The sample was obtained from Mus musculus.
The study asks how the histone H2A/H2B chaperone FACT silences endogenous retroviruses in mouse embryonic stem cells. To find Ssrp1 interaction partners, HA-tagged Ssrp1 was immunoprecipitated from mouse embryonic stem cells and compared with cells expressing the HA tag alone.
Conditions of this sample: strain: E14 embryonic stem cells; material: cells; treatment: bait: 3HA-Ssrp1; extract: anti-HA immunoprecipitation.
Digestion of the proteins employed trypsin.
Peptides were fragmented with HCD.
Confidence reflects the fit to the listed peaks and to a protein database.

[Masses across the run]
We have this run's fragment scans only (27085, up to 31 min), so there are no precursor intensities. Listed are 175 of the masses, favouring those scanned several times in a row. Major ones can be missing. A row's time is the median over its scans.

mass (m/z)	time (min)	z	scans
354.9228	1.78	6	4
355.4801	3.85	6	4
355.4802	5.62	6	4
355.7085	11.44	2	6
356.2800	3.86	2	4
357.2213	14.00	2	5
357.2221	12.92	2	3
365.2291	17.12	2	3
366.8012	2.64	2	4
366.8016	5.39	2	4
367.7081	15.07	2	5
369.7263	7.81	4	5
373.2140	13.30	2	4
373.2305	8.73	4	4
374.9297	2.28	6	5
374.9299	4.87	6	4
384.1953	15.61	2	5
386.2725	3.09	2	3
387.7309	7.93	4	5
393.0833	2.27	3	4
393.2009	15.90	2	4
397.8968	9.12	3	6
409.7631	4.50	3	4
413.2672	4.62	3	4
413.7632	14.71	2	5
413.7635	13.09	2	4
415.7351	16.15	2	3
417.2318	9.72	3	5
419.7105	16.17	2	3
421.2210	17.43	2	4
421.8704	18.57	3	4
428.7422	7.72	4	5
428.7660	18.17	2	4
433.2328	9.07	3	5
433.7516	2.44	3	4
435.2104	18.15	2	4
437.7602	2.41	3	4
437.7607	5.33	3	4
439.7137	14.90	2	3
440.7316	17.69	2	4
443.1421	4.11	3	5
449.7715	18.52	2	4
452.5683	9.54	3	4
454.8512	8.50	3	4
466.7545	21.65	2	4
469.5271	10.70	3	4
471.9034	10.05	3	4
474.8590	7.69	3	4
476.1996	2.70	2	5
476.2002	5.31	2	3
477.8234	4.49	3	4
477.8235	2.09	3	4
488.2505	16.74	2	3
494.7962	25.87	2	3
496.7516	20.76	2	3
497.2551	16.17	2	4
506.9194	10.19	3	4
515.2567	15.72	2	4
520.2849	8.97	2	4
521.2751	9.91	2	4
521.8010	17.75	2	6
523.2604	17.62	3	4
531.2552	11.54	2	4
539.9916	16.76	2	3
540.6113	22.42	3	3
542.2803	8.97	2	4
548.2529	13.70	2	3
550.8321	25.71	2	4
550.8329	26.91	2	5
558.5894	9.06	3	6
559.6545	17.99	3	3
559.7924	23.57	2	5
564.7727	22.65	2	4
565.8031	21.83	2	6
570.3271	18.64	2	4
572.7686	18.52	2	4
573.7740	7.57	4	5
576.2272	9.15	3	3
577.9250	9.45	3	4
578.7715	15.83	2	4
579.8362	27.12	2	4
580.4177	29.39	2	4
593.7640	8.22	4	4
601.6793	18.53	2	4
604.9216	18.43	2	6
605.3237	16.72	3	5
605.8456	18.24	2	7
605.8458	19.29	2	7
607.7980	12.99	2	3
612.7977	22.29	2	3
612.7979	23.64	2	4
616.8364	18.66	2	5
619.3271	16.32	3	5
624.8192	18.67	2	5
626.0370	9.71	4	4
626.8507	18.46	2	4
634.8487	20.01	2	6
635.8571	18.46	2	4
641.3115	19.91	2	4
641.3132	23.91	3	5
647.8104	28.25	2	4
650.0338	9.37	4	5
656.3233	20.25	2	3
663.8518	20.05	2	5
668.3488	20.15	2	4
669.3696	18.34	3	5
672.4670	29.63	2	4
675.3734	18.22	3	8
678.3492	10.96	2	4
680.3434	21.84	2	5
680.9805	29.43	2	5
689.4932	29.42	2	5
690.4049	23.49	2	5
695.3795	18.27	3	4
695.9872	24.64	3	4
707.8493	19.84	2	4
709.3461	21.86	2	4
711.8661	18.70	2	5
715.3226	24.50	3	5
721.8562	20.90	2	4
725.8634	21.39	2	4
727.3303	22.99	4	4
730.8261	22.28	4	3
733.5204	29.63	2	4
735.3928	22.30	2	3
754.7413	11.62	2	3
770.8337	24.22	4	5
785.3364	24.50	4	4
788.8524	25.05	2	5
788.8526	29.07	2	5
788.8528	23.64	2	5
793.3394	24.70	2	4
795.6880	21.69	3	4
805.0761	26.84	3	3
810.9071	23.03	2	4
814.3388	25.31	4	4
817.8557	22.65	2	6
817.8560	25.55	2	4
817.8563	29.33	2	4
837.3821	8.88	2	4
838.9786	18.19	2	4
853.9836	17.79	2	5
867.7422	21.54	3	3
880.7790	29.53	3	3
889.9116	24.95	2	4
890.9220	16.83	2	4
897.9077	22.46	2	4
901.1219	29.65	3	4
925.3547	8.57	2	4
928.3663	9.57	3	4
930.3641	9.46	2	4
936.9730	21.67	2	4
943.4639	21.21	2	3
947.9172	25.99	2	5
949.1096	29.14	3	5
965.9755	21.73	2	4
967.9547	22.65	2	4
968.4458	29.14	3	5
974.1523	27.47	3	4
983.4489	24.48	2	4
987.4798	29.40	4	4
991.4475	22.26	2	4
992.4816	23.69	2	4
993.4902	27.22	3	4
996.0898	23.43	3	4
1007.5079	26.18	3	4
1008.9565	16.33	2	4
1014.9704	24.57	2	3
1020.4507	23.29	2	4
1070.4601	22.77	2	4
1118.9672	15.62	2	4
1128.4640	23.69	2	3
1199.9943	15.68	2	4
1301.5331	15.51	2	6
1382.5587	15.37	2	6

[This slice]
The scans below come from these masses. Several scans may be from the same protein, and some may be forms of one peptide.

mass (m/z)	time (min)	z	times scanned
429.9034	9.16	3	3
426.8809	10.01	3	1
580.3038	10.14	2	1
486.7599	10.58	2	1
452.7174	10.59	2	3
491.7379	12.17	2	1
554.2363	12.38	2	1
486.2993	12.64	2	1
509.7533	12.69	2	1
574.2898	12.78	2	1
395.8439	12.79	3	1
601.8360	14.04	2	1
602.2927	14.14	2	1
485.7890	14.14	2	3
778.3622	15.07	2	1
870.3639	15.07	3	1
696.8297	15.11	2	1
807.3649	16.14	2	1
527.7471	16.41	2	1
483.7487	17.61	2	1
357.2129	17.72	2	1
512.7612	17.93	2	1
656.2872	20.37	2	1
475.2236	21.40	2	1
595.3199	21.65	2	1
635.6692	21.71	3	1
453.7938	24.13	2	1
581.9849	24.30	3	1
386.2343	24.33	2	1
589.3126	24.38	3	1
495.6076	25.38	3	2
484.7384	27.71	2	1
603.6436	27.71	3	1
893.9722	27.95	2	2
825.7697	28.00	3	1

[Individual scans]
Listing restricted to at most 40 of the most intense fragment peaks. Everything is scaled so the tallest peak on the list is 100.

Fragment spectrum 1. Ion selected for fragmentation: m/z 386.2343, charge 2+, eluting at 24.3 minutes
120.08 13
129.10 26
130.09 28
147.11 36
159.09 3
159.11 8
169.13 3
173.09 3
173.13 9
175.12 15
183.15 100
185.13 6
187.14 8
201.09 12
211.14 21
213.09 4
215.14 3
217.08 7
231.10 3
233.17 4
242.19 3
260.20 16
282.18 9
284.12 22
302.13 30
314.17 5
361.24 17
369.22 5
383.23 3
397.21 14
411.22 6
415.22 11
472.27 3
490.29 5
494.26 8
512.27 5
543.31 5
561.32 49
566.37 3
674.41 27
Candidate sequences:
- PIAETIK | 99%
Source protein: Lamina-associated polypeptide 2, isoforms beta/delta/epsilon/gamma (Tmpo, Q61029)
Fragment matches:
| m/z | ion |
|---|---|
| 129.10 | y1-H2O |
| 130.09 | y1-NH3 |
| 147.11 | y1 |
| 173.09 | internal AE-CO |
| 183.15 | a2 |
| 185.13 | internal IA |
| 187.14 | internal TI-CO |
| 201.09 | internal AE |
| 211.14 | b2 |
| 213.09 | internal ET-H2O |
| 215.14 | internal TI |
| 231.10 | internal ET |
| 242.19 | y2-H2O |
| 260.20 | y2 |
| 282.18 | b3 |
| 284.12 | internal AET-H2O |
| 302.13 | internal AET |
| 314.17 | internal IAE |
| 361.24 | y3 |
| 383.23 | a4 |
| 411.22 | b4 |
| 415.22 | internal IAET |
| 472.27 | y4-H2O |
| 490.29 | y4 |
| 494.26 | b5-H2O |
| 512.27 | b5 |
| 543.31 | y5-H2O |
| 561.32 | y5 |
| 674.41 | y6 |

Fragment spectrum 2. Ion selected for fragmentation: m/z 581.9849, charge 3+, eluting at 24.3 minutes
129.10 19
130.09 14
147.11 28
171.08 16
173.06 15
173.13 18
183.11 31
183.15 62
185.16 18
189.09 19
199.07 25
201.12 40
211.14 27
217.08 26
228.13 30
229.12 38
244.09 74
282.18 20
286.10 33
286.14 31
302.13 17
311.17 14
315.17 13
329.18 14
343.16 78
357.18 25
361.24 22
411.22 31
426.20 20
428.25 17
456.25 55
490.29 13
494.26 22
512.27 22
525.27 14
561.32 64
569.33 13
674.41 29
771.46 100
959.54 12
Compared with scan 1, this peptide measures about 972.48 Da heavier. Recurring here: scan 1's y1, y3, y4, y5 and y6.
Candidate sequences:
- IDGAVISESTPIAETIK | 99%
Source protein: Lamina-associated polypeptide 2, isoforms beta/delta/epsilon/gamma (Tmpo, Q61029)
Fragment matches:
| m/z | ion |
|---|---|
| 129.10 | y1-H2O |
| 130.09 | y1-NH3 |
| 147.11 | y1 |
| 171.08 | internal ST-H2O |
| 173.06 | internal DG |
| 183.15 | internal PI-CO |
| 189.09 | internal ST |
| 199.07 | internal SE-H2O |
| 201.12 | a2 |
| 211.14 | internal PI |
| 217.08 | internal SE |
| 228.13 | internal GAV |
| 229.12 | b2 |
| 244.09 | internal DGA |
| 282.18 | internal PIA |
| 286.14 | b3 |
| 302.13 | internal AET |
| 329.18 | a4 |
| 343.16 | internal DGAV |
| 357.18 | b4 |
| 361.24 | y3 |
| 411.22 | internal PIAE |
| 428.25 | a5 |
| 456.25 | b5 |
| 490.29 | y4 |
| 512.27 | internal PIAET |
| 561.32 | y5 |
| 569.33 | b6 |
| 674.41 | y6 |
| 771.46 | y7 |
| 959.54 | y9 |

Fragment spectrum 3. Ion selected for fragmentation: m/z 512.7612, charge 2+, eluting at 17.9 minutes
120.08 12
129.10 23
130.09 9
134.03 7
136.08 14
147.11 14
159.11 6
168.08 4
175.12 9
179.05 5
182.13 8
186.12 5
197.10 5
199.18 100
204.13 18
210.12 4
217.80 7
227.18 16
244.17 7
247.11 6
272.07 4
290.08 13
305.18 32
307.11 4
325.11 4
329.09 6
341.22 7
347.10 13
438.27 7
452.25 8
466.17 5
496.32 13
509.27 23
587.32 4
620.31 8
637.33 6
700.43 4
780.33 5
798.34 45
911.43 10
Candidate sequences:
- IIC[+58.0055]QGFTGK | 90%
Source protein: Succinate--CoA ligase [ADP/GDP-forming] subunit alpha, mitochondrial (Suclg1, Q9WUM5)
Fragment matches:
| m/z | ion |
|---|---|
| 120.08 | F immonium |
| 129.10 | y1-H2O |
| 130.09 | y1-NH3 |
| 147.11 | y1 |
| 186.12 | y2-H2O |
| 199.18 | a2 |
| 204.13 | y2 |
| 227.18 | b2 |
| 290.08 | internal C[+58.0055]Q |
| 305.18 | y3 |
| 347.10 | internal C[+58.0055]QG |
| 452.25 | y4 |
| 509.27 | y5 |
| 620.31 | y6-NH3 |
| 637.33 | y6 |
| 780.33 | y7-H2O |
| 798.34 | y7 |
| 911.43 | y8 |

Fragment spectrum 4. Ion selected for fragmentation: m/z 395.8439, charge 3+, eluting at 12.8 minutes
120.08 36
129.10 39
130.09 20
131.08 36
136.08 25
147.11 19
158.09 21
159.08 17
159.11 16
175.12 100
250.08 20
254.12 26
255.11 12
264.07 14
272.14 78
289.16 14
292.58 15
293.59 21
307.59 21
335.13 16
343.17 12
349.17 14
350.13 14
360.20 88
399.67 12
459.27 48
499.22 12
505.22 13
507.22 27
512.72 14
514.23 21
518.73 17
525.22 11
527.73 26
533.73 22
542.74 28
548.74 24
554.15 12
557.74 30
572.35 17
Candidate sequences:
- ASSNESLVANR with a calcium ion in place of two protons (+37.947 Da); the site is not settled | 90%
Source protein: Lamina-associated polypeptide 2, isoforms beta/delta/epsilon/gamma (Tmpo, Q61029)
Fragment matches:
| m/z | ion |
|---|---|
| 131.08 | a2 |
| 158.09 | y1-NH3 |
| 159.08 | b2 |
| 175.12 | y1 |
| 272.14 | y2-NH3 |
| 289.16 | y2 |
| 343.17 | y3-NH3 |
| 360.20 | y3 |
| 459.27 | y4 |
| 505.22 | y9-H2O 2+ |
| 514.23 | y9 2+ |
| 548.74 | y10-H2O 2+ |
| 557.74 | y10 2+ |
| 572.35 | y5 |

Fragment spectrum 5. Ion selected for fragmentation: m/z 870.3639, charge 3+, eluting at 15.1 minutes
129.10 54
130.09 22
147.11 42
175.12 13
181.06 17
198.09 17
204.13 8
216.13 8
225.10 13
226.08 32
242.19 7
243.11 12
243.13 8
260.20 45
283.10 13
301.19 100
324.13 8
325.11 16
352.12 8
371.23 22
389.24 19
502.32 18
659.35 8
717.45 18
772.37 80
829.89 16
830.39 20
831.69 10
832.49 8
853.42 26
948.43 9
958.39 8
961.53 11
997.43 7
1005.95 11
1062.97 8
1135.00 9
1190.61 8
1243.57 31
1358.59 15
Candidate sequences:
- QNGSNDS[Phospho]DRYSDNDEDSKIELK | 50%
- QNGSNDSDRYS[Phospho]DNDEDSKIELK | 45%
Same sequence; the site is what is uncertain.
Source protein: Lamina-associated polypeptide 2, isoforms beta/delta/epsilon/gamma (Tmpo, Q61029)
Fragment matches under the best match:
| m/z | ion |
|---|---|
| 129.10 | y1-H2O |
| 130.09 | y1-NH3 |
| 147.11 | y1 |
| 216.13 | internal SK |
| 225.10 | b2-H2O |
| 226.08 | b2-NH3 |
| 242.19 | y2-H2O |
| 243.11 | b2 |
| 243.13 | internal IE |
| 260.20 | y2 |
| 283.10 | b3-NH3 |
| 371.23 | y3-H2O |
| 389.24 | y3 |
| 502.32 | y4 |
| 717.45 | y6 |
| 948.43 | y16-H3PO4 2+ |
| 961.53 | y8 |
| 997.43 | y16 2+ |
| 1005.95 | y17-H3PO4 2+ |
| 1062.97 | y18-H3PO4 2+ |
| 1135.00 | y20-H3PO4 2+ |

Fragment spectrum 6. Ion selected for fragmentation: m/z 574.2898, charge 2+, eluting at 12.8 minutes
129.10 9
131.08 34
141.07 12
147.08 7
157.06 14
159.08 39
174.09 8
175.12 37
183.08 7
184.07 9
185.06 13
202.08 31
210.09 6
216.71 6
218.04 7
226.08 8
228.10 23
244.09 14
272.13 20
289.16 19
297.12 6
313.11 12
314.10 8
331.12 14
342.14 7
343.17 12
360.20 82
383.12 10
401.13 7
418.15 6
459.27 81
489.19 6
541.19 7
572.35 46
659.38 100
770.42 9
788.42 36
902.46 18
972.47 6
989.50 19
Against scan 4, the neutral mass is about 37.94 Da lighter. The peaks in common include scan 4's b2, y1, y2, y3, y4 and y5.
Candidate sequences:
- ASSNESLVANR | 99%
Source protein: Lamina-associated polypeptide 2, isoforms beta/delta/epsilon/gamma (Tmpo, Q61029)
Fragment matches:
| m/z | ion |
|---|---|
| 131.08 | a2 |
| 141.07 | b2-H2O |
| 159.08 | b2 |
| 174.09 | internal SN-CO |
| 175.12 | y1 |
| 184.07 | internal SN-H2O |
| 202.08 | internal SN |
| 226.08 | internal NE-H2O |
| 228.10 | b3-H2O |
| 244.09 | internal NE |
| 272.13 | y2-NH3 |
| 289.16 | y2 |
| 313.11 | internal SNE-H2O |
| 331.12 | internal SNE |
| 342.14 | b4-H2O |
| 343.17 | y3-NH3 |
| 360.20 | y3 |
| 418.15 | internal SSNE |
| 459.27 | y4 |
| 489.19 | b5 |
| 572.35 | y5 |
| 659.38 | y6 |
| 770.42 | y7-H2O |
| 788.42 | y7 |
| 902.46 | y8 |
| 972.47 | y9-NH3 |
| 989.50 | y9 |

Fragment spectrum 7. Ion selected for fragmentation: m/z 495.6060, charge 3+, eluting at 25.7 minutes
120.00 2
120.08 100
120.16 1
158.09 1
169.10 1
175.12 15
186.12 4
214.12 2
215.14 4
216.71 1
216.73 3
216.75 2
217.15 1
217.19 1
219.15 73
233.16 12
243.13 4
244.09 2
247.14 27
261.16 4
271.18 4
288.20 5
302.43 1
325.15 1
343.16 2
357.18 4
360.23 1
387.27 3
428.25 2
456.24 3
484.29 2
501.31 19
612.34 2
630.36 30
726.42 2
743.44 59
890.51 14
Candidate sequences: unknown

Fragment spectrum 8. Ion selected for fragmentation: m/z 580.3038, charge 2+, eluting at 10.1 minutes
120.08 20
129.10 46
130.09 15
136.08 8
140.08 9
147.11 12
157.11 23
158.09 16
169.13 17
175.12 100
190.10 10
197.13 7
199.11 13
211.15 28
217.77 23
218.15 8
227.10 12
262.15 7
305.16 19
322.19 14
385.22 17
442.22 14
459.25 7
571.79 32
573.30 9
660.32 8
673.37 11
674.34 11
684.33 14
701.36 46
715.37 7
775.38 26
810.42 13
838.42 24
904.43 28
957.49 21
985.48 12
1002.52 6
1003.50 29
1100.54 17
Candidate sequences:
- RVETSQHFR | 99%
Source protein: Lamina-associated polypeptide 2, isoforms beta/delta/epsilon/gamma (Tmpo, Q61029)
Fragment matches:
| m/z | ion |
|---|---|
| 120.08 | F immonium |
| 157.11 | y1-H2O |
| 158.09 | y1-NH3 |
| 175.12 | y1 |
| 305.16 | y2-NH3 |
| 322.19 | y2 |
| 385.22 | b3 |
| 442.22 | y3-NH3 |
| 459.25 | y3 |
| 571.79 | precursor-NH3 2+ |
| 573.30 | b5 |
| 673.37 | a6 |
| 674.34 | y5 |
| 684.33 | b6-NH3 |
| 701.36 | b6 |
| 775.38 | y6 |
| 810.42 | a7 |
| 838.42 | b7 |
| 904.43 | y7 |
| 957.49 | a8 |
| 985.48 | b8 |
| 1003.50 | y8 |

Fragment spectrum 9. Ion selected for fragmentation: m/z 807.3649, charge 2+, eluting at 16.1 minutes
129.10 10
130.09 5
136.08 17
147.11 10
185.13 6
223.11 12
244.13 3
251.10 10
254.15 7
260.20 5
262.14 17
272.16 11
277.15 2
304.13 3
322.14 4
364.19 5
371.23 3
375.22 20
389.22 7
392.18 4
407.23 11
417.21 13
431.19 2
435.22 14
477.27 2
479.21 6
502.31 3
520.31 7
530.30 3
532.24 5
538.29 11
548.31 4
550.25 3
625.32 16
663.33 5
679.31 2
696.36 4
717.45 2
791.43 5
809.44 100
Candidate sequences: unknown

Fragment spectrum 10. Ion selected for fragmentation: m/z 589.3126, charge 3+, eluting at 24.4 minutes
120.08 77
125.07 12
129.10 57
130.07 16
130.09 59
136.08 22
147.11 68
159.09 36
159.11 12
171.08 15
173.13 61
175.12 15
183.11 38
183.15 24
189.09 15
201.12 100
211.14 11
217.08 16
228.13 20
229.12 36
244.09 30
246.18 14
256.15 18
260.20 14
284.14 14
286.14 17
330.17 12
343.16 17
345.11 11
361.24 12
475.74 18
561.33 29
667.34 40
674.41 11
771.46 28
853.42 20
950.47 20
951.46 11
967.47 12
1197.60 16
Relative to scan 2, this peptide measures about 21.98 Da heavier. The peaks in common include that scan's b2, b3, y1, y3, y5, y6 and y7.
Candidate sequences:
- IDGAVISESTPIAETIK, carrying a sodium ion in place of a proton (+21.982 Da) at an undetermined site | 90%
Source protein: Lamina-associated polypeptide 2, isoforms beta/delta/epsilon/gamma (Tmpo, Q61029)
Fragment matches:
| m/z | ion |
|---|---|
| 129.10 | y1-H2O |
| 130.09 | y1-NH3 |
| 147.11 | y1 |
| 201.12 | a2 |
| 228.13 | internal GAV |
| 229.12 | b2 |
| 244.09 | internal DGA |
| 260.20 | y2 |
| 286.14 | b3 |
| 343.16 | internal DGAV |
| 361.24 | y3 |
| 561.33 | y5 |
| 674.41 | y6 |
| 771.46 | y7 |
| 1197.60 | y11 |

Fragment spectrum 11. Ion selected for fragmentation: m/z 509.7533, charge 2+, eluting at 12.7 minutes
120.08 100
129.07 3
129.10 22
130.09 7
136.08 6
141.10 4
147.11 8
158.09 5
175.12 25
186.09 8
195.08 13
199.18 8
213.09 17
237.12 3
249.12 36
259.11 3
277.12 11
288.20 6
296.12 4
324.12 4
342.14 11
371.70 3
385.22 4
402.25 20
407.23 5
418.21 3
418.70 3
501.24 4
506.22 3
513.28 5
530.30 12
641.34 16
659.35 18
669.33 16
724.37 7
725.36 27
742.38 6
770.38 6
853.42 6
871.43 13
Candidate sequences:
- [Acetyl]-GLM[Oxidation]GEANIR | 55%
- [Acetyl]-GLM[Oxidation]EGANIR | 30%
The peaks leave doubt about the order of one residue pair.
Source protein: General transcription factor IIIC, polypeptide 3 (Gtf3c3, Q3TMP1), if the peptide is right
Fragment matches under the best match:
| m/z | ion |
|---|---|
| 158.09 | y1-NH3 |
| 175.12 | y1 |
| 288.20 | y2 |
| 342.14 | b3-H2O |
| 385.22 | y3-NH3 |
| 402.25 | y3 |
| 501.24 | precursor-NH3 2+ |
| 641.34 | y6-H2O |
| 659.35 | y6 |
| 742.38 | y7-CH4SO |

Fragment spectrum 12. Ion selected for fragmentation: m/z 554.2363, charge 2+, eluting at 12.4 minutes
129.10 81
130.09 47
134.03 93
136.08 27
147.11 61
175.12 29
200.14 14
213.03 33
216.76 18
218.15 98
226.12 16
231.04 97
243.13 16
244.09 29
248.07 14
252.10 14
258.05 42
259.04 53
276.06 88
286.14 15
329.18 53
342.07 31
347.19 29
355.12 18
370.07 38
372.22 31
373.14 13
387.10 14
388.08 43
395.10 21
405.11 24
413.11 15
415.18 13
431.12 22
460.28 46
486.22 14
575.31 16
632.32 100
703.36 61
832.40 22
Candidate sequences:
- C[+58.0055]NEAGDIEAK | 90%
Source protein: Protein FRG1 (Frg1, P97376)
Fragment matches:
| m/z | ion |
|---|---|
| 129.10 | y1-H2O |
| 130.09 | y1-NH3 |
| 134.03 | a1 |
| 147.11 | y1 |
| 200.14 | y2-H2O |
| 218.15 | y2 |
| 243.13 | internal IE |
| 244.09 | internal NE |
| 248.07 | a2 |
| 258.05 | b2-H2O |
| 259.04 | b2-NH3 |
| 276.06 | b2 |
| 286.14 | internal GDI |
| 329.18 | y3-H2O |
| 347.19 | y3 |
| 373.14 | internal EAGD |
| 387.10 | b3-H2O |
| 388.08 | b3-NH3 |
| 405.11 | b3 |
| 415.18 | internal GDIE |
| 460.28 | y4 |
| 575.31 | y5 |
| 632.32 | y6 |
| 703.36 | y7 |
| 832.40 | y8 |

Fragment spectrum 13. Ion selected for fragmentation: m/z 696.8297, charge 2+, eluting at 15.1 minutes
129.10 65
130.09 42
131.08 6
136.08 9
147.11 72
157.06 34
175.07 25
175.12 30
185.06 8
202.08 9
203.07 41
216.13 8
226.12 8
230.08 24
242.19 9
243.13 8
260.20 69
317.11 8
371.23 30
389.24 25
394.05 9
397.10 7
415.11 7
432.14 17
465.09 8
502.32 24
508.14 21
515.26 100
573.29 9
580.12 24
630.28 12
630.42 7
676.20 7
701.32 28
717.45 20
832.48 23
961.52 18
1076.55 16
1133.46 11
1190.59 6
Candidate sequences:
- SDNDEDSKIELK | 99%
Source protein: Lamina-associated polypeptide 2, isoforms beta/delta/epsilon/gamma (Tmpo, Q61029)
Fragment matches:
| m/z | ion |
|---|---|
| 129.10 | y1-H2O |
| 130.09 | y1-NH3 |
| 147.11 | y1 |
| 175.07 | a2 |
| 185.06 | b2-H2O |
| 202.08 | internal DN-CO |
| 203.07 | b2 |
| 216.13 | internal SK |
| 230.08 | internal DN |
| 242.19 | y2-H2O |
| 243.13 | internal IE |
| 260.20 | y2 |
| 317.11 | b3 |
| 371.23 | y3-H2O |
| 389.24 | y3 |
| 415.11 | b4-NH3 |
| 432.14 | b4 |
| 502.32 | y4 |
| 630.42 | y5 |
| 676.20 | b6 |
| 717.45 | y6 |
| 832.48 | y7 |
| 961.52 | y8 |
| 1076.55 | y9 |
| 1133.46 | b10 |
| 1190.59 | y10 |

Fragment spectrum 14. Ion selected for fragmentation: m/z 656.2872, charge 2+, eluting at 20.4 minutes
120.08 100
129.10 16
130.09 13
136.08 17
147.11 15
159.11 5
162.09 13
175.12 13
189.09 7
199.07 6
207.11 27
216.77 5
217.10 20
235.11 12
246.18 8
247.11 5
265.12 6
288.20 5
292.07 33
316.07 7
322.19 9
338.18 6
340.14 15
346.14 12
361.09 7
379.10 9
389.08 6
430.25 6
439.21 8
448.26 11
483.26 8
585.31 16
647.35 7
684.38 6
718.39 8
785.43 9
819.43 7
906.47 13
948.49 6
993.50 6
Candidate sequences:
- QDSLAQC[+58.0055]ADFR | 60%
Source protein: Protein HIRA (Hira, Q61666), if the peptide is right
Fragment matches:
| m/z | ion |
|---|---|
| 120.08 | F immonium |
| 175.12 | y1 |
| 322.19 | y2 |

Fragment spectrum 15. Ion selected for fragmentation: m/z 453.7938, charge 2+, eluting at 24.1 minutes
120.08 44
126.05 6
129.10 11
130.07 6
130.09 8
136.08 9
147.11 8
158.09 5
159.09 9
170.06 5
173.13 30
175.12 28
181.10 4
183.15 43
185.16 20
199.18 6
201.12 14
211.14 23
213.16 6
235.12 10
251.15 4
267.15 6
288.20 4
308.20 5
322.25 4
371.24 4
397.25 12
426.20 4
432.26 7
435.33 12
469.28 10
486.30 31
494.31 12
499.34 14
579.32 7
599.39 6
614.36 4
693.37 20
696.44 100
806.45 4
Candidate sequences:
- LPPLPTIR | 99%
Source protein: Dimethyladenosine transferase 1, mitochondrial (Tfb1m, Q8JZM0)
Fragment matches:
| m/z | ion |
|---|---|
| 158.09 | y1-NH3 |
| 175.12 | y1 |
| 183.15 | a2 |
| 211.14 | b2 |
| 288.20 | y2 |
| 308.20 | b3 |
| 371.24 | y3-H2O |
| 397.25 | y7 2+ |
| 469.28 | y4-NH3 |
| 486.30 | y4 |
| 599.39 | y5 |
| 696.44 | y6 |

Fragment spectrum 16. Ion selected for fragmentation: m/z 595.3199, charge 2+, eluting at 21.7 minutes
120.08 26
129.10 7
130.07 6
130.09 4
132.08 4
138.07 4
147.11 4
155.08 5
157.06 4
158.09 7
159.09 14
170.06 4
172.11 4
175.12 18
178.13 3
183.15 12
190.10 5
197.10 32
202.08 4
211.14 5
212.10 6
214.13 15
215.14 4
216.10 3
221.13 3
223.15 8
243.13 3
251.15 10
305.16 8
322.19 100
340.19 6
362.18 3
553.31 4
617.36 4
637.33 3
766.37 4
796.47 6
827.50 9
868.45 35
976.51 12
Candidate sequences:
- GRPLELSDFR | 99%
Source protein: Lamina-associated polypeptide 2, isoforms beta/delta/epsilon/gamma (Tmpo, Q61029)
Fragment matches:
| m/z | ion |
|---|---|
| 120.08 | F immonium |
| 158.09 | y1-NH3 |
| 175.12 | y1 |
| 183.15 | internal PL-CO |
| 197.10 | b2-NH3 |
| 211.14 | internal PL |
| 214.13 | b2 |
| 215.14 | internal LE-CO |
| 243.13 | internal LE |
| 305.16 | y2-NH3 |
| 322.19 | y2 |
| 340.19 | internal PLE |
| 553.31 | b5 |
| 637.33 | y5 |
| 766.37 | y6 |
| 868.45 | b8 |
| 976.51 | y8 |

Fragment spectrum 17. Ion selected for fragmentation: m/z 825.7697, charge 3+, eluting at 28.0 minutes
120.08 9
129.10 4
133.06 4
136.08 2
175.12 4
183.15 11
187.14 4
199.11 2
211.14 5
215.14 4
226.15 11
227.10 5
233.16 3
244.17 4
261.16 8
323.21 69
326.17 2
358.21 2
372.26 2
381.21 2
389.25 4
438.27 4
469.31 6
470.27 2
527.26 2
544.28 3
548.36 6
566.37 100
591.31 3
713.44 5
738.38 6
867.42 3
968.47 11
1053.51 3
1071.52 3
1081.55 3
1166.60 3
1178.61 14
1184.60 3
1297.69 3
Candidate sequences:
- LTGNFK[Formyl]HASSILPITEFSDITR | 75%
Source protein: Lamina-associated polypeptide 2, isoforms beta/delta/epsilon/gamma (Tmpo, Q61029), if the peptide is right
Fragment matches:
| m/z | ion |
|---|---|
| 120.08 | F immonium |
| 175.12 | y1 |
| 187.14 | a2 |
| 215.14 | b2 |
| 244.17 | a3 |
| 389.25 | y3 |
| 527.26 | b10-H2O 2+ |
| 591.31 | y5 |
| 738.38 | y6 |
| 867.42 | y7 |
| 968.47 | y8 |
| 1053.51 | b10-H2O |
| 1071.52 | b10 |
| 1081.55 | y9 |
| 1166.60 | b11-H2O |
| 1178.61 | y10 |
| 1184.60 | b11 |
| 1297.69 | b12 |

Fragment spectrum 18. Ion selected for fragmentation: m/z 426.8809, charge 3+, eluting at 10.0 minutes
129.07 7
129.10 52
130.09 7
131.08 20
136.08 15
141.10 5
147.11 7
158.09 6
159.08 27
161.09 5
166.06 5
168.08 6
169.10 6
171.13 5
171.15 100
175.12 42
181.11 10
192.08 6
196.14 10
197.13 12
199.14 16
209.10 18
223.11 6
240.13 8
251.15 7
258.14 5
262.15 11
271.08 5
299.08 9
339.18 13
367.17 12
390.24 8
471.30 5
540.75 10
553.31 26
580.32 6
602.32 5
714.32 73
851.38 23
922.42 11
Candidate sequences:
- VVSAAHC[+58.0055]YKSR | 90%
Source protein: Trypsin (P00761, Sus scrofa), a common contaminant
Fragment matches:
| m/z | ion |
|---|---|
| 131.08 | internal SA-CO |
| 136.08 | Y immonium |
| 158.09 | y1-NH3 |
| 159.08 | internal SA |
| 171.15 | a2 |
| 175.12 | y1 |
| 181.11 | internal AH-CO |
| 199.14 | b2 |
| 209.10 | internal AH |
| 240.13 | internal VSA-H2O |
| 258.14 | internal VSA |
| 262.15 | y2 |
| 271.08 | internal HC[+58.0055]-CO |
| 299.08 | internal HC[+58.0055] |
| 390.24 | y3 |
| 540.75 | y9 2+ |
| 553.31 | y4 |
| 714.32 | y5 |
| 851.38 | y6 |
| 922.42 | y7 |

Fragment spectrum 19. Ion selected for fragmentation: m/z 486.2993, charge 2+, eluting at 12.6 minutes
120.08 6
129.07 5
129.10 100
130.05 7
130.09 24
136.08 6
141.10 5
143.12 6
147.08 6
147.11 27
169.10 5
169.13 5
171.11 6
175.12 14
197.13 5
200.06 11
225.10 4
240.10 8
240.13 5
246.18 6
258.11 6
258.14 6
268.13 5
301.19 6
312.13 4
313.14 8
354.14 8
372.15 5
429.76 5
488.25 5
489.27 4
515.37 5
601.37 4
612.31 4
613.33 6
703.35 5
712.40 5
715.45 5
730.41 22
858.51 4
Candidate sequences:
- LKEQNLVK | 99%
Source protein: Protein HIRA (Hira, Q61666)
Fragment matches:
| m/z | ion |
|---|---|
| 129.10 | y1-H2O |
| 130.09 | y1-NH3 |
| 147.11 | y1 |
| 246.18 | y2 |
| 301.19 | y5 2+ |
| 354.14 | internal EQN-H2O |
| 372.15 | internal EQN |
| 429.76 | y7 2+ |
| 601.37 | y5 |
| 613.33 | b5 |
| 712.40 | y6-H2O |
| 730.41 | y6 |
| 858.51 | y7 |

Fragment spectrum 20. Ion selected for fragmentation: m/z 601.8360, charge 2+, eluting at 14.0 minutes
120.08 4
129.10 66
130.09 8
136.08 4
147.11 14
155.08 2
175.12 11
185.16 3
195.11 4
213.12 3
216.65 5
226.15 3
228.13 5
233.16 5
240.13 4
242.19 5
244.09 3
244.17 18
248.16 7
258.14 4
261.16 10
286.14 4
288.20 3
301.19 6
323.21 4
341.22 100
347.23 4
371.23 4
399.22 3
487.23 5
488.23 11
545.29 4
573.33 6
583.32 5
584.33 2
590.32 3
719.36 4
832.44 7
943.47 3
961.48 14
Candidate sequences:
- IKEESGEAVLK | 80%
- KLEENIDTIK | 5%
- IKELENEVTK | 5%
The fragments do not clearly separate these candidates.
Fragment matches under the best match:
| m/z | ion |
|---|---|
| 129.10 | y1-H2O |
| 130.09 | y1-NH3 |
| 147.11 | y1 |
| 242.19 | b2 |
| 371.23 | b3 |
| 545.29 | y10 2+ |
| 832.44 | y8 |
| 943.47 | b9 |
| 961.48 | y9 |

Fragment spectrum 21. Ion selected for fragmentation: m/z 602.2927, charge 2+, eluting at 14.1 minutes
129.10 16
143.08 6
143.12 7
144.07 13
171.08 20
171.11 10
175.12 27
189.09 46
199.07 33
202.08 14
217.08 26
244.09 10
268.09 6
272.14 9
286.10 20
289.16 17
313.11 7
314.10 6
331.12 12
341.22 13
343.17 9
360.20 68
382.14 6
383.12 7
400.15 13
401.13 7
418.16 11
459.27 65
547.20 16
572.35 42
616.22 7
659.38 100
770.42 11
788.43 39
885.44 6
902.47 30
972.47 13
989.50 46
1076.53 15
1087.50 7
Candidate sequences:
- VAVEEVDEEGK | 55%
Source protein: Prelamin-A/C (Lmna, P48678), if the peptide is right
Fragment matches:
| m/z | ion |
|---|---|
| 129.10 | y1-H2O |
| 143.12 | a2 |
| 171.11 | b2 |

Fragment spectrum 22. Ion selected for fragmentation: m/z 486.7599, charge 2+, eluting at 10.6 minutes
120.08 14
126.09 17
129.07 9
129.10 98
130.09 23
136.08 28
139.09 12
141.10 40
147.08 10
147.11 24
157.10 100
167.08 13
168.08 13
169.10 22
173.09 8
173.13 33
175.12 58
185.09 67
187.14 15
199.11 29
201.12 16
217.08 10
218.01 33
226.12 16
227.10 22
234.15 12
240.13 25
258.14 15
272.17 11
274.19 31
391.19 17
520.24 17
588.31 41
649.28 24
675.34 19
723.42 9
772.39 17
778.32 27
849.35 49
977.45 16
Candidate sequences:
- LSPSPTSQR | 80%
Source protein: Prelamin-A/C (Lmna, P48678), if the peptide is right
Fragment matches:
| m/z | ion |
|---|---|
| 173.13 | a2 |
| 175.12 | y1 |
| 201.12 | b2 |
| 588.31 | y5 |
| 675.34 | y6 |
| 772.39 | y7 |
Likely interfering peptide: APSPEKAEEESER [z=3] - b2 169.10, y3 391.19, y4 520.24, y5 649.28, y6 778.32, y7 849.35, y8 977.45

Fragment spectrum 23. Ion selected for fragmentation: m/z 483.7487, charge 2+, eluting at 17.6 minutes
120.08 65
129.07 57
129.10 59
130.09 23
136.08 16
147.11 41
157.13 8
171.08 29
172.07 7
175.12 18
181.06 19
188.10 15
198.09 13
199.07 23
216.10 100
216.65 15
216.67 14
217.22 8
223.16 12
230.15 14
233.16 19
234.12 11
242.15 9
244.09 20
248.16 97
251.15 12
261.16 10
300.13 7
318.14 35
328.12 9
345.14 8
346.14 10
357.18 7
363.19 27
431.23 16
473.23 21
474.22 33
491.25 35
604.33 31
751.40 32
Candidate sequences:
- TNFLQDTK | 99%
Source protein: Lamina-associated polypeptide 2, isoforms beta/delta/epsilon/gamma (Tmpo, Q61029)
Fragment matches:
| m/z | ion |
|---|---|
| 120.08 | F immonium |
| 129.10 | y1-H2O |
| 130.09 | y1-NH3 |
| 147.11 | y1 |
| 188.10 | a2 |
| 198.09 | b2-H2O |
| 199.07 | b2-NH3 |
| 216.10 | b2 |
| 230.15 | y2-H2O |
| 233.16 | internal FL-CO |
| 242.15 | internal LQ |
| 244.09 | internal QD |
| 248.16 | y2 |
| 261.16 | internal FL |
| 345.14 | internal QDT |
| 346.14 | b3-NH3 |
| 357.18 | internal LQD |
| 363.19 | y3 |
| 473.23 | y4-H2O |
| 474.22 | y4-NH3 |
| 491.25 | y4 |
| 604.33 | y5 |
| 751.40 | y6 |

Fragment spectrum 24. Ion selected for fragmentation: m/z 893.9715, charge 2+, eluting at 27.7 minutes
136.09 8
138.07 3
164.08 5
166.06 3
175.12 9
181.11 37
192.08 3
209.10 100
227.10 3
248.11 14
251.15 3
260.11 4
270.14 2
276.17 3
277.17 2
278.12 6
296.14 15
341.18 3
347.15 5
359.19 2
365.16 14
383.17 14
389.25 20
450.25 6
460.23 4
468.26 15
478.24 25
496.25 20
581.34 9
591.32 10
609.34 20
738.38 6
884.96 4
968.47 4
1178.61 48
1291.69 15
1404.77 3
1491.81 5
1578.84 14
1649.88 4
Candidate sequences:
- HASSILPITEFSDITR | 99%
Source protein: Lamina-associated polypeptide 2, isoforms beta/delta/epsilon/gamma (Tmpo, Q61029)
Fragment matches:
| m/z | ion |
|---|---|
| 175.12 | y1 |
| 181.11 | a2 |
| 209.10 | b2 |
| 276.17 | y2 |
| 278.12 | b3-H2O |
| 296.14 | b3 |
| 359.19 | internal ASSI |
| 365.16 | b4-H2O |
| 383.17 | b4 |
| 389.25 | y3 |
| 468.26 | a5 |
| 478.24 | b5-H2O |
| 496.25 | b5 |
| 581.34 | a6 |
| 591.32 | b6-H2O |
| 609.34 | b6 |
| 738.38 | y6 |
| 884.96 | precursor-H2O 2+ |
| 968.47 | y8 |
| 1178.61 | y10 |
| 1291.69 | y11 |
| 1404.77 | y12 |
| 1491.81 | y13 |
| 1578.84 | y14 |
| 1649.88 | y15 |

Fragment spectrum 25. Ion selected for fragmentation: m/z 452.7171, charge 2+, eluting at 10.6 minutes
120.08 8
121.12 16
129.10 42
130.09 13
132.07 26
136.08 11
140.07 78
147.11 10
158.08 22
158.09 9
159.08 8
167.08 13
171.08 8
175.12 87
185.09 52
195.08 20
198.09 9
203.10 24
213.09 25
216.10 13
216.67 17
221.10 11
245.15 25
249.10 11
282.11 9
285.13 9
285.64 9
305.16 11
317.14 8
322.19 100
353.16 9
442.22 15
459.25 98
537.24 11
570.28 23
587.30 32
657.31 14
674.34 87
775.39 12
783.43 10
Against scan 8, this peptide measures about 255.17 Da lighter. Shared peaks include scan 8's y1, y2, y3, y5 and y6.
Candidate sequences:
- ETSQHFR | 99%
Source protein: Lamina-associated polypeptide 2, isoforms beta/delta/epsilon/gamma (Tmpo, Q61029)
Fragment matches:
| m/z | ion |
|---|---|
| 120.08 | F immonium |
| 158.09 | y1-NH3 |
| 175.12 | y1 |
| 198.09 | internal SQ-H2O |
| 203.10 | a2 |
| 213.09 | b2-H2O |
| 216.10 | internal SQ |
| 285.64 | y4-NH3 2+ |
| 305.16 | y2-NH3 |
| 317.14 | internal TSQ |
| 322.19 | y2 |
| 353.16 | internal SQH |
| 442.22 | y3-NH3 |
| 459.25 | y3 |
| 570.28 | y4-NH3 |
| 587.30 | y4 |
| 657.31 | y5-NH3 |
| 674.34 | y5 |
| 775.39 | y6 |

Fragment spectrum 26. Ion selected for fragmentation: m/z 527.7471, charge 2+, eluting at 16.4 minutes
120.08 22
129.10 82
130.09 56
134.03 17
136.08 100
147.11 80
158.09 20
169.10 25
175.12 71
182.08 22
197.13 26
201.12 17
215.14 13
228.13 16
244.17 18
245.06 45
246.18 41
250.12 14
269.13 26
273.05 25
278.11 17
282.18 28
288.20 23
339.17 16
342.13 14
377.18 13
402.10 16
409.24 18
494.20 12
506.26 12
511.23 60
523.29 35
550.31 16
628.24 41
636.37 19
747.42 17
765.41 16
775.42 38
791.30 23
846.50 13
Candidate sequences:
- QC[+58.0055]EINYVK | 90%
Source protein: Protein FRG1 (Frg1, P97376)
Fragment matches:
| m/z | ion |
|---|---|
| 129.10 | y1-H2O |
| 130.09 | y1-NH3 |
| 136.08 | Y immonium |
| 147.11 | y1 |
| 228.13 | internal IN |
| 246.18 | y2 |
| 250.12 | internal NY-CO |
| 273.05 | b2-NH3 |
| 278.11 | internal NY |
| 377.18 | internal NYV |
| 402.10 | b3-NH3 |
| 409.24 | y3 |
| 506.26 | y4-NH3 |
| 523.29 | y4 |
| 628.24 | b5-H2O |
| 636.37 | y5 |
| 765.41 | y6 |
| 791.30 | b6-H2O |

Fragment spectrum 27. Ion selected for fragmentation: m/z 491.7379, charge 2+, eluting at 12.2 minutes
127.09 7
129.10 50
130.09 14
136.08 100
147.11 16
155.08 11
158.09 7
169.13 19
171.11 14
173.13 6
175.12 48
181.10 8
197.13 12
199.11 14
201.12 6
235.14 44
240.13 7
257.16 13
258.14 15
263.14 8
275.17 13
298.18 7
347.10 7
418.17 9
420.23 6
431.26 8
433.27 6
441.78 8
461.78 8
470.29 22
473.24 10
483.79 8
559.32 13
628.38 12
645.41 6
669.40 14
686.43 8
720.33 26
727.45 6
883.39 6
Candidate sequences:
- VYC[+58.0055]GAGVQK | 90%
Source protein: Protein-L-isoaspartate O-methyltransferase domain-containing protein 2 (Pcmtd2, Q8BHD8)
Fragment matches:
| m/z | ion |
|---|---|
| 129.10 | y1-H2O |
| 130.09 | y1-NH3 |
| 136.08 | Y immonium |
| 147.11 | y1 |
| 235.14 | a2 |
| 257.16 | y2-H2O |
| 258.14 | y2-NH3 |
| 263.14 | b2 |
| 275.17 | y2 |
| 347.10 | internal C[+58.0055]GAG |
| 431.26 | y4 |
| 559.32 | y6 |
| 720.33 | y7 |
| 883.39 | y8 |

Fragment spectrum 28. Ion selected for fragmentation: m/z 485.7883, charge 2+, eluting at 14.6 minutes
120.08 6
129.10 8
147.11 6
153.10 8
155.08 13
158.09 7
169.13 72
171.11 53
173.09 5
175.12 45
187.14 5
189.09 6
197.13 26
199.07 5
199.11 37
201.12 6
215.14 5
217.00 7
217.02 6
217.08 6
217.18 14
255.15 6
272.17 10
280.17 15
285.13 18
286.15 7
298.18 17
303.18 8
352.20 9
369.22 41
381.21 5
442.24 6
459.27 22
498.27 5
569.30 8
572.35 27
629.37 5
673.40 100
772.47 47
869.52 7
Candidate sequences:
- TPVTLK[Formyl]QR | 90%
Source protein: Lamina-associated polypeptide 2, isoforms beta/delta/epsilon/gamma (Tmpo, Q61029)
Fragment matches:
| m/z | ion |
|---|---|
| 158.09 | y1-NH3 |
| 169.13 | internal PV-CO |
| 171.11 | a2 |
| 175.12 | y1 |
| 187.14 | internal TL-CO |
| 197.13 | internal PV |
| 199.11 | b2 |
| 201.12 | internal VT |
| 215.14 | internal TL |
| 280.17 | b3-H2O |
| 286.15 | y2-NH3 |
| 298.18 | b3 |
| 303.18 | y2 |
| 381.21 | b4-H2O |
| 442.24 | y3-NH3 |
| 459.27 | y3 |
| 572.35 | y4 |
| 673.40 | y5 |
| 772.47 | y6 |
| 869.52 | y7 |

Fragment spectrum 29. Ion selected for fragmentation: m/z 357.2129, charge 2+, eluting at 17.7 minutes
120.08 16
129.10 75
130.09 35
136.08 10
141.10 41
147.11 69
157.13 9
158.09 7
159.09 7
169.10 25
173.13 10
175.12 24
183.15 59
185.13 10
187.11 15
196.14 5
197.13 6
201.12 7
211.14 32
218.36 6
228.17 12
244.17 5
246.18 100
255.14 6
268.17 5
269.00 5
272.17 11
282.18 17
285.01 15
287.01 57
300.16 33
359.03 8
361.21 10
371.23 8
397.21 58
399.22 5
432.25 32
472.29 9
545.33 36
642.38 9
Candidate sequences:
- APLADVK | 99%
Source protein: Lamina-associated polypeptide 2, isoforms beta/delta/epsilon/gamma (Tmpo, Q61029)
Fragment matches:
| m/z | ion |
|---|---|
| 129.10 | y1-H2O |
| 130.09 | y1-NH3 |
| 141.10 | a2 |
| 147.11 | y1 |
| 157.13 | internal LA-CO |
| 169.10 | b2 |
| 183.15 | internal PL-CO |
| 185.13 | internal LA |
| 211.14 | internal PL |
| 228.17 | y2-H2O |
| 246.18 | y2 |
| 282.18 | b3 |
| 300.16 | internal LAD |
| 361.21 | y3 |
| 397.21 | internal PLAD |
| 399.22 | internal LADV |
| 432.25 | y4 |
| 545.33 | y5 |
| 642.38 | y6 |

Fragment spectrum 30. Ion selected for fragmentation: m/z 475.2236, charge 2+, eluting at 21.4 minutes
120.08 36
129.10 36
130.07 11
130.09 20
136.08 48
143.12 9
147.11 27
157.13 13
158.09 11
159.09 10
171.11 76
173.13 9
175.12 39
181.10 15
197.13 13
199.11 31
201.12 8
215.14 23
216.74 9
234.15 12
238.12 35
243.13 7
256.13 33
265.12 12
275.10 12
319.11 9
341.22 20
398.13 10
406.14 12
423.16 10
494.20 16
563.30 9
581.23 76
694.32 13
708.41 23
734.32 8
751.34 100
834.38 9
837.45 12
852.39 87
Candidate sequences:
- PTGISASC[+58.0055]R | 90%
Source protein: Lamina-associated polypeptide 2, isoforms beta/delta/epsilon/gamma (Tmpo, Q61029)
Fragment matches:
| m/z | ion |
|---|---|
| 158.09 | y1-NH3 |
| 171.11 | a2 |
| 173.13 | internal IS-CO |
| 175.12 | y1 |
| 181.10 | b2-H2O |
| 199.11 | b2 |
| 201.12 | internal IS |
| 238.12 | b3-H2O |
| 256.13 | b3 |
| 319.11 | y2-NH3 |
| 406.14 | y3-NH3 |
| 423.16 | y3 |
| 494.20 | y4 |
| 581.23 | y5 |
| 694.32 | y6 |
| 734.32 | y7-NH3 |
| 751.34 | y7 |
| 834.38 | y8-H2O |
| 852.39 | y8 |

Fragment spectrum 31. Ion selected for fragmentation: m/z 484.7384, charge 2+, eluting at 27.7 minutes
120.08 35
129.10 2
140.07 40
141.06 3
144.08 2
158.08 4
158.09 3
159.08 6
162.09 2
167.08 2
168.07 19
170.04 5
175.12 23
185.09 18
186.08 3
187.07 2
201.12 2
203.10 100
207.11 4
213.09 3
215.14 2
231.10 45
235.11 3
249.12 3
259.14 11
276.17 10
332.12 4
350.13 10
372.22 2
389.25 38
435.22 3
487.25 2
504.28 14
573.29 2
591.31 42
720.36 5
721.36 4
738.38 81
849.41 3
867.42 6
Against scan 24, this peptide measures about 818.47 Da lighter. Recurring here: that scan's y1, y2, y3 and y6.
Candidate sequences:
- TEFSDITR | 99%
Source protein: Lamina-associated polypeptide 2, isoforms beta/delta/epsilon/gamma (Tmpo, Q61029)
Fragment matches:
| m/z | ion |
|---|---|
| 120.08 | F immonium |
| 158.09 | y1-NH3 |
| 175.12 | y1 |
| 203.10 | a2 |
| 207.11 | internal FS-CO |
| 213.09 | b2-H2O |
| 215.14 | internal IT |
| 231.10 | b2 |
| 235.11 | internal FS |
| 259.14 | y2-NH3 |
| 276.17 | y2 |
| 332.12 | internal FSD-H2O |
| 350.13 | internal FSD |
| 372.22 | y3-NH3 |
| 389.25 | y3 |
| 487.25 | y4-NH3 |
| 504.28 | y4 |
| 573.29 | y5-H2O |
| 591.31 | y5 |
| 720.36 | y6-H2O |
| 721.36 | y6-NH3 |
| 738.38 | y6 |
| 849.41 | y7-H2O |
| 867.42 | y7 |

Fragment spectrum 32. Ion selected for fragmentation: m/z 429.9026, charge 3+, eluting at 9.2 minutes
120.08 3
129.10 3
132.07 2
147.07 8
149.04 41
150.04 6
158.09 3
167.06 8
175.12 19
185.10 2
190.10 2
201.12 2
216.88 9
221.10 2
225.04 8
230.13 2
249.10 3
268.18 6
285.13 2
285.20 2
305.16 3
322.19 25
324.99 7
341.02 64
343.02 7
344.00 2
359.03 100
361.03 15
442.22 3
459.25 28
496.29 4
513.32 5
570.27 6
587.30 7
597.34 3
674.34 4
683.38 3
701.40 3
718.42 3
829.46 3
Relative to scan 8, this peptide measures about 128.09 Da heavier. Shared peaks include that scan's y1, y2, y3 and y5. Moved by the same mass: scan 8's b3 to 513.32 (b4 here), b5 to 701.40 (b6 here), b6 to 829.46 (b7 here).
Candidate sequences:
- KRVETSQHFR | 99%
Source protein: Lamina-associated polypeptide 2, isoforms beta/delta/epsilon/gamma (Tmpo, Q61029)
Fragment matches:
| m/z | ion |
|---|---|
| 120.08 | F immonium |
| 158.09 | y1-NH3 |
| 175.12 | y1 |
| 230.13 | y3 2+ |
| 268.18 | b2-NH3 |
| 285.20 | b2 |
| 305.16 | y2-NH3 |
| 322.19 | y2 |
| 442.22 | y3-NH3 |
| 459.25 | y3 |
| 496.29 | b4-NH3 |
| 513.32 | b4 |
| 570.27 | y4-NH3 |
| 587.30 | y4 |
| 597.34 | b5-NH3 |
| 674.34 | y5 |
| 683.38 | b6-H2O |
| 701.40 | b6 |
| 829.46 | b7 |

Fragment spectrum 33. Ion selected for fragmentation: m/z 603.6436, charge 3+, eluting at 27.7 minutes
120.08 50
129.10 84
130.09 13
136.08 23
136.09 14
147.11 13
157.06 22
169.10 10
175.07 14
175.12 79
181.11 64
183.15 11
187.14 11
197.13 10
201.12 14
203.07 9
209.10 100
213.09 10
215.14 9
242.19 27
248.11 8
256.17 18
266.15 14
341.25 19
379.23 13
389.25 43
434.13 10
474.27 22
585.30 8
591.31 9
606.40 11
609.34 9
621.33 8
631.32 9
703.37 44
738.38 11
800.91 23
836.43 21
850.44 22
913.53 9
Candidate sequences:
- HASSILPITEFSDITR, carrying a sodium ion in place of a proton (+21.982 Da) at an undetermined site | 40%
Source protein: Lamina-associated polypeptide 2, isoforms beta/delta/epsilon/gamma (Tmpo, Q61029), if the peptide is right
Fragment matches:
| m/z | ion |
|---|---|
| 120.08 | F immonium |
| 157.06 | internal SS-H2O |
| 175.07 | internal SS |
| 175.12 | y1 |
| 181.11 | a2 |
| 187.14 | internal IT-CO |
| 197.13 | internal IT-H2O |
| 201.12 | internal SI |
| 203.07 | internal SD |
| 209.10 | b2 |
| 215.14 | internal IT |
| 389.25 | y3 |
| 591.31 | y5 |
| 738.38 | y6 |
| 800.91 | y14 2+ |
| 836.43 | y15 2+ |

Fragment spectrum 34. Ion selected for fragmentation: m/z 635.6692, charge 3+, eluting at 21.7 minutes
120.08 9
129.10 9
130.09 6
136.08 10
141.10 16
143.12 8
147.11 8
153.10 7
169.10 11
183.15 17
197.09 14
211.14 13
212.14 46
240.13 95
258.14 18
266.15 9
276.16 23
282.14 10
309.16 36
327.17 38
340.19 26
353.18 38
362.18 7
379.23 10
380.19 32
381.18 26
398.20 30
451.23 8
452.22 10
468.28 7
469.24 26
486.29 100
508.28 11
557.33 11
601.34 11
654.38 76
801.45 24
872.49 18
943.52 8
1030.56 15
Candidate sequences:
- VRPC[+58.0055]VVYGGAEIGQQIR as its M+2 isotope | 45%
- DRSNLITHQRIHTGEK | 15%
The fragments do not clearly separate these candidates.
Source protein: ATP-dependent RNA helicase DDX3X (Ddx3x, Q62167), if the peptide is right
Fragment matches under the best match:
| m/z | ion |
|---|---|
| 120.08 | b2-NH3 2+ |
| 136.08 | Y immonium |
| 601.34 | y5 |

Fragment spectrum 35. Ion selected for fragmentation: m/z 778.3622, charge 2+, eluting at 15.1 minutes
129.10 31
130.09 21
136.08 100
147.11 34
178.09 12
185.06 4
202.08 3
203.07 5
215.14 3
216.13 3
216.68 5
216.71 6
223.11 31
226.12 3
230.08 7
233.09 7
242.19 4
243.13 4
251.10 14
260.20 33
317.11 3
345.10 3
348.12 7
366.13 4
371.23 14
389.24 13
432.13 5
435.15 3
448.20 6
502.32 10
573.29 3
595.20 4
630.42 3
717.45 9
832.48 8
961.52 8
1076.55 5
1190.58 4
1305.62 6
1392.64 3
Relative to scan 13, this peptide measures about 163.07 Da heavier. Recurring here: that scan's y3, y4, y5, y6, y7, y8, y9 and y10. Moved by the same mass: that scan's b2 to 366.13 (b3 here), b4 to 595.20 (b5 here).
Candidate sequences:
- YSDNDEDSKIELK | 99%
Source protein: Lamina-associated polypeptide 2, isoforms beta/delta/epsilon/gamma (Tmpo, Q61029)
Fragment matches:
| m/z | ion |
|---|---|
| 129.10 | y1-H2O |
| 130.09 | y1-NH3 |
| 136.08 | Y immonium |
| 147.11 | y1 |
| 185.06 | internal SD-H2O |
| 202.08 | internal DN-CO |
| 203.07 | internal SD |
| 215.14 | internal IE-CO |
| 216.13 | internal SK |
| 223.11 | a2 |
| 230.08 | internal DN |
| 233.09 | b2-H2O |
| 242.19 | y2-H2O |
| 243.13 | internal IE |
| 251.10 | b2 |
| 260.20 | y2 |
| 317.11 | internal SDN |
| 345.10 | internal DND |
| 348.12 | b3-H2O |
| 366.13 | b3 |
| 371.23 | y3-H2O |
| 389.24 | y3 |
| 432.13 | internal SDND |
| 502.32 | y4 |
| 595.20 | b5 |
| 630.42 | y5 |
| 717.45 | y6 |
| 832.48 | y7 |
| 961.52 | y8 |
| 1076.55 | y9 |
| 1190.58 | y10 |
| 1305.62 | y11 |
| 1392.64 | y12 |

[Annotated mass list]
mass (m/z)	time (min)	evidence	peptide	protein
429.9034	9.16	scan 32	KRVETSQHFR	Tmpo
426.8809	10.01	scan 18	VVSAAHC[+58.0055]YKSR	Trypsin (P00761) of Sus scrofa, a contaminant
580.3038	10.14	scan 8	RVETSQHFR	Tmpo
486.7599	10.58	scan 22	LSPSPTSQR (uncertain)	Lmna, if the peptide is right
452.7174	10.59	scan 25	ETSQHFR	Tmpo
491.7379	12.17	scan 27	VYC[+58.0055]GAGVQK	Pcmtd2
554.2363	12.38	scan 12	C[+58.0055]NEAGDIEAK	Frg1
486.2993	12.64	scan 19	LKEQNLVK	Hira
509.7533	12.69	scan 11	[Acetyl]-GLM[Oxidation]GEANIR (uncertain)	Gtf3c3, if the peptide is right
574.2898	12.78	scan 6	ASSNESLVANR	Tmpo
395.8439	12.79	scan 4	ASSNESLVANR + a calcium ion in place of two protons (+37.947 Da) (site open)	Tmpo
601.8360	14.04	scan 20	IKEESGEAVLK (uncertain)	-
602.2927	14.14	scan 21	VAVEEVDEEGK (uncertain)	Lmna, if the peptide is right
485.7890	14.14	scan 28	TPVTLK[Formyl]QR	Tmpo
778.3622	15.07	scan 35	YSDNDEDSKIELK	Tmpo
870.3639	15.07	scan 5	QNGSNDS[Phospho]DRYSDNDEDSKIELK (site uncertain)	Tmpo
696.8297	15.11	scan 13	SDNDEDSKIELK	Tmpo
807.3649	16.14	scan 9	unlabelled	-
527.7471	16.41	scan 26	QC[+58.0055]EINYVK	Frg1
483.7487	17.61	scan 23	TNFLQDTK	Tmpo
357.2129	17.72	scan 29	APLADVK	Tmpo
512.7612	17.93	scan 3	IIC[+58.0055]QGFTGK	Suclg1
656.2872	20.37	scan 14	QDSLAQC[+58.0055]ADFR (uncertain)	Hira, if the peptide is right
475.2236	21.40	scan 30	PTGISASC[+58.0055]R	Tmpo
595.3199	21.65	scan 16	GRPLELSDFR	Tmpo
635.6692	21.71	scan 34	VRPC[+58.0055]VVYGGAEIGQQIR as its M+2 isotope (only a guess)	Ddx3x, if the peptide is right
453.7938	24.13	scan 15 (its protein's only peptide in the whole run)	LPPLPTIR	Tfb1m (rests on one peptide)
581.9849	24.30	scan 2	IDGAVISESTPIAETIK	Tmpo
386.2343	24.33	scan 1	PIAETIK	Tmpo
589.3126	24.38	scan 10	IDGAVISESTPIAETIK with a sodium ion in place of a proton (+21.982 Da); the site is not settled	Tmpo
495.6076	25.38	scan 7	unlabelled	-
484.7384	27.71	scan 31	TEFSDITR	Tmpo
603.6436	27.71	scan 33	HASSILPITEFSDITR with a sodium ion in place of a proton (+21.982 Da); the site is not settled (only a guess)	Tmpo, if the peptide is right
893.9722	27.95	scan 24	HASSILPITEFSDITR	Tmpo
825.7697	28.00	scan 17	LTGNFK[Formyl]HASSILPITEFSDITR (uncertain)	Tmpo, if the peptide is right

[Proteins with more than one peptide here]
- Scans 1, 2, 4, 5, 6, 8, 10, 13, 16, 23, 24, 25, 28, 29, 30, 31, 32 and 35: 16 peptides of Lamina-associated polypeptide 2, isoforms beta/delta/epsilon/gamma (Tmpo, Q61029). These scans cover residues 173-194, 207-214, 259-296, 303-318, 355-363, 371-380, 394-400 and 442-449 of its 452 residues. Scans 17 and 33 may belong here too.
- Scans 12 and 26: 2 peptides of Protein FRG1 (Frg1, P97376). These scans cover residues 159-168 and 204-211 of its 258 residues.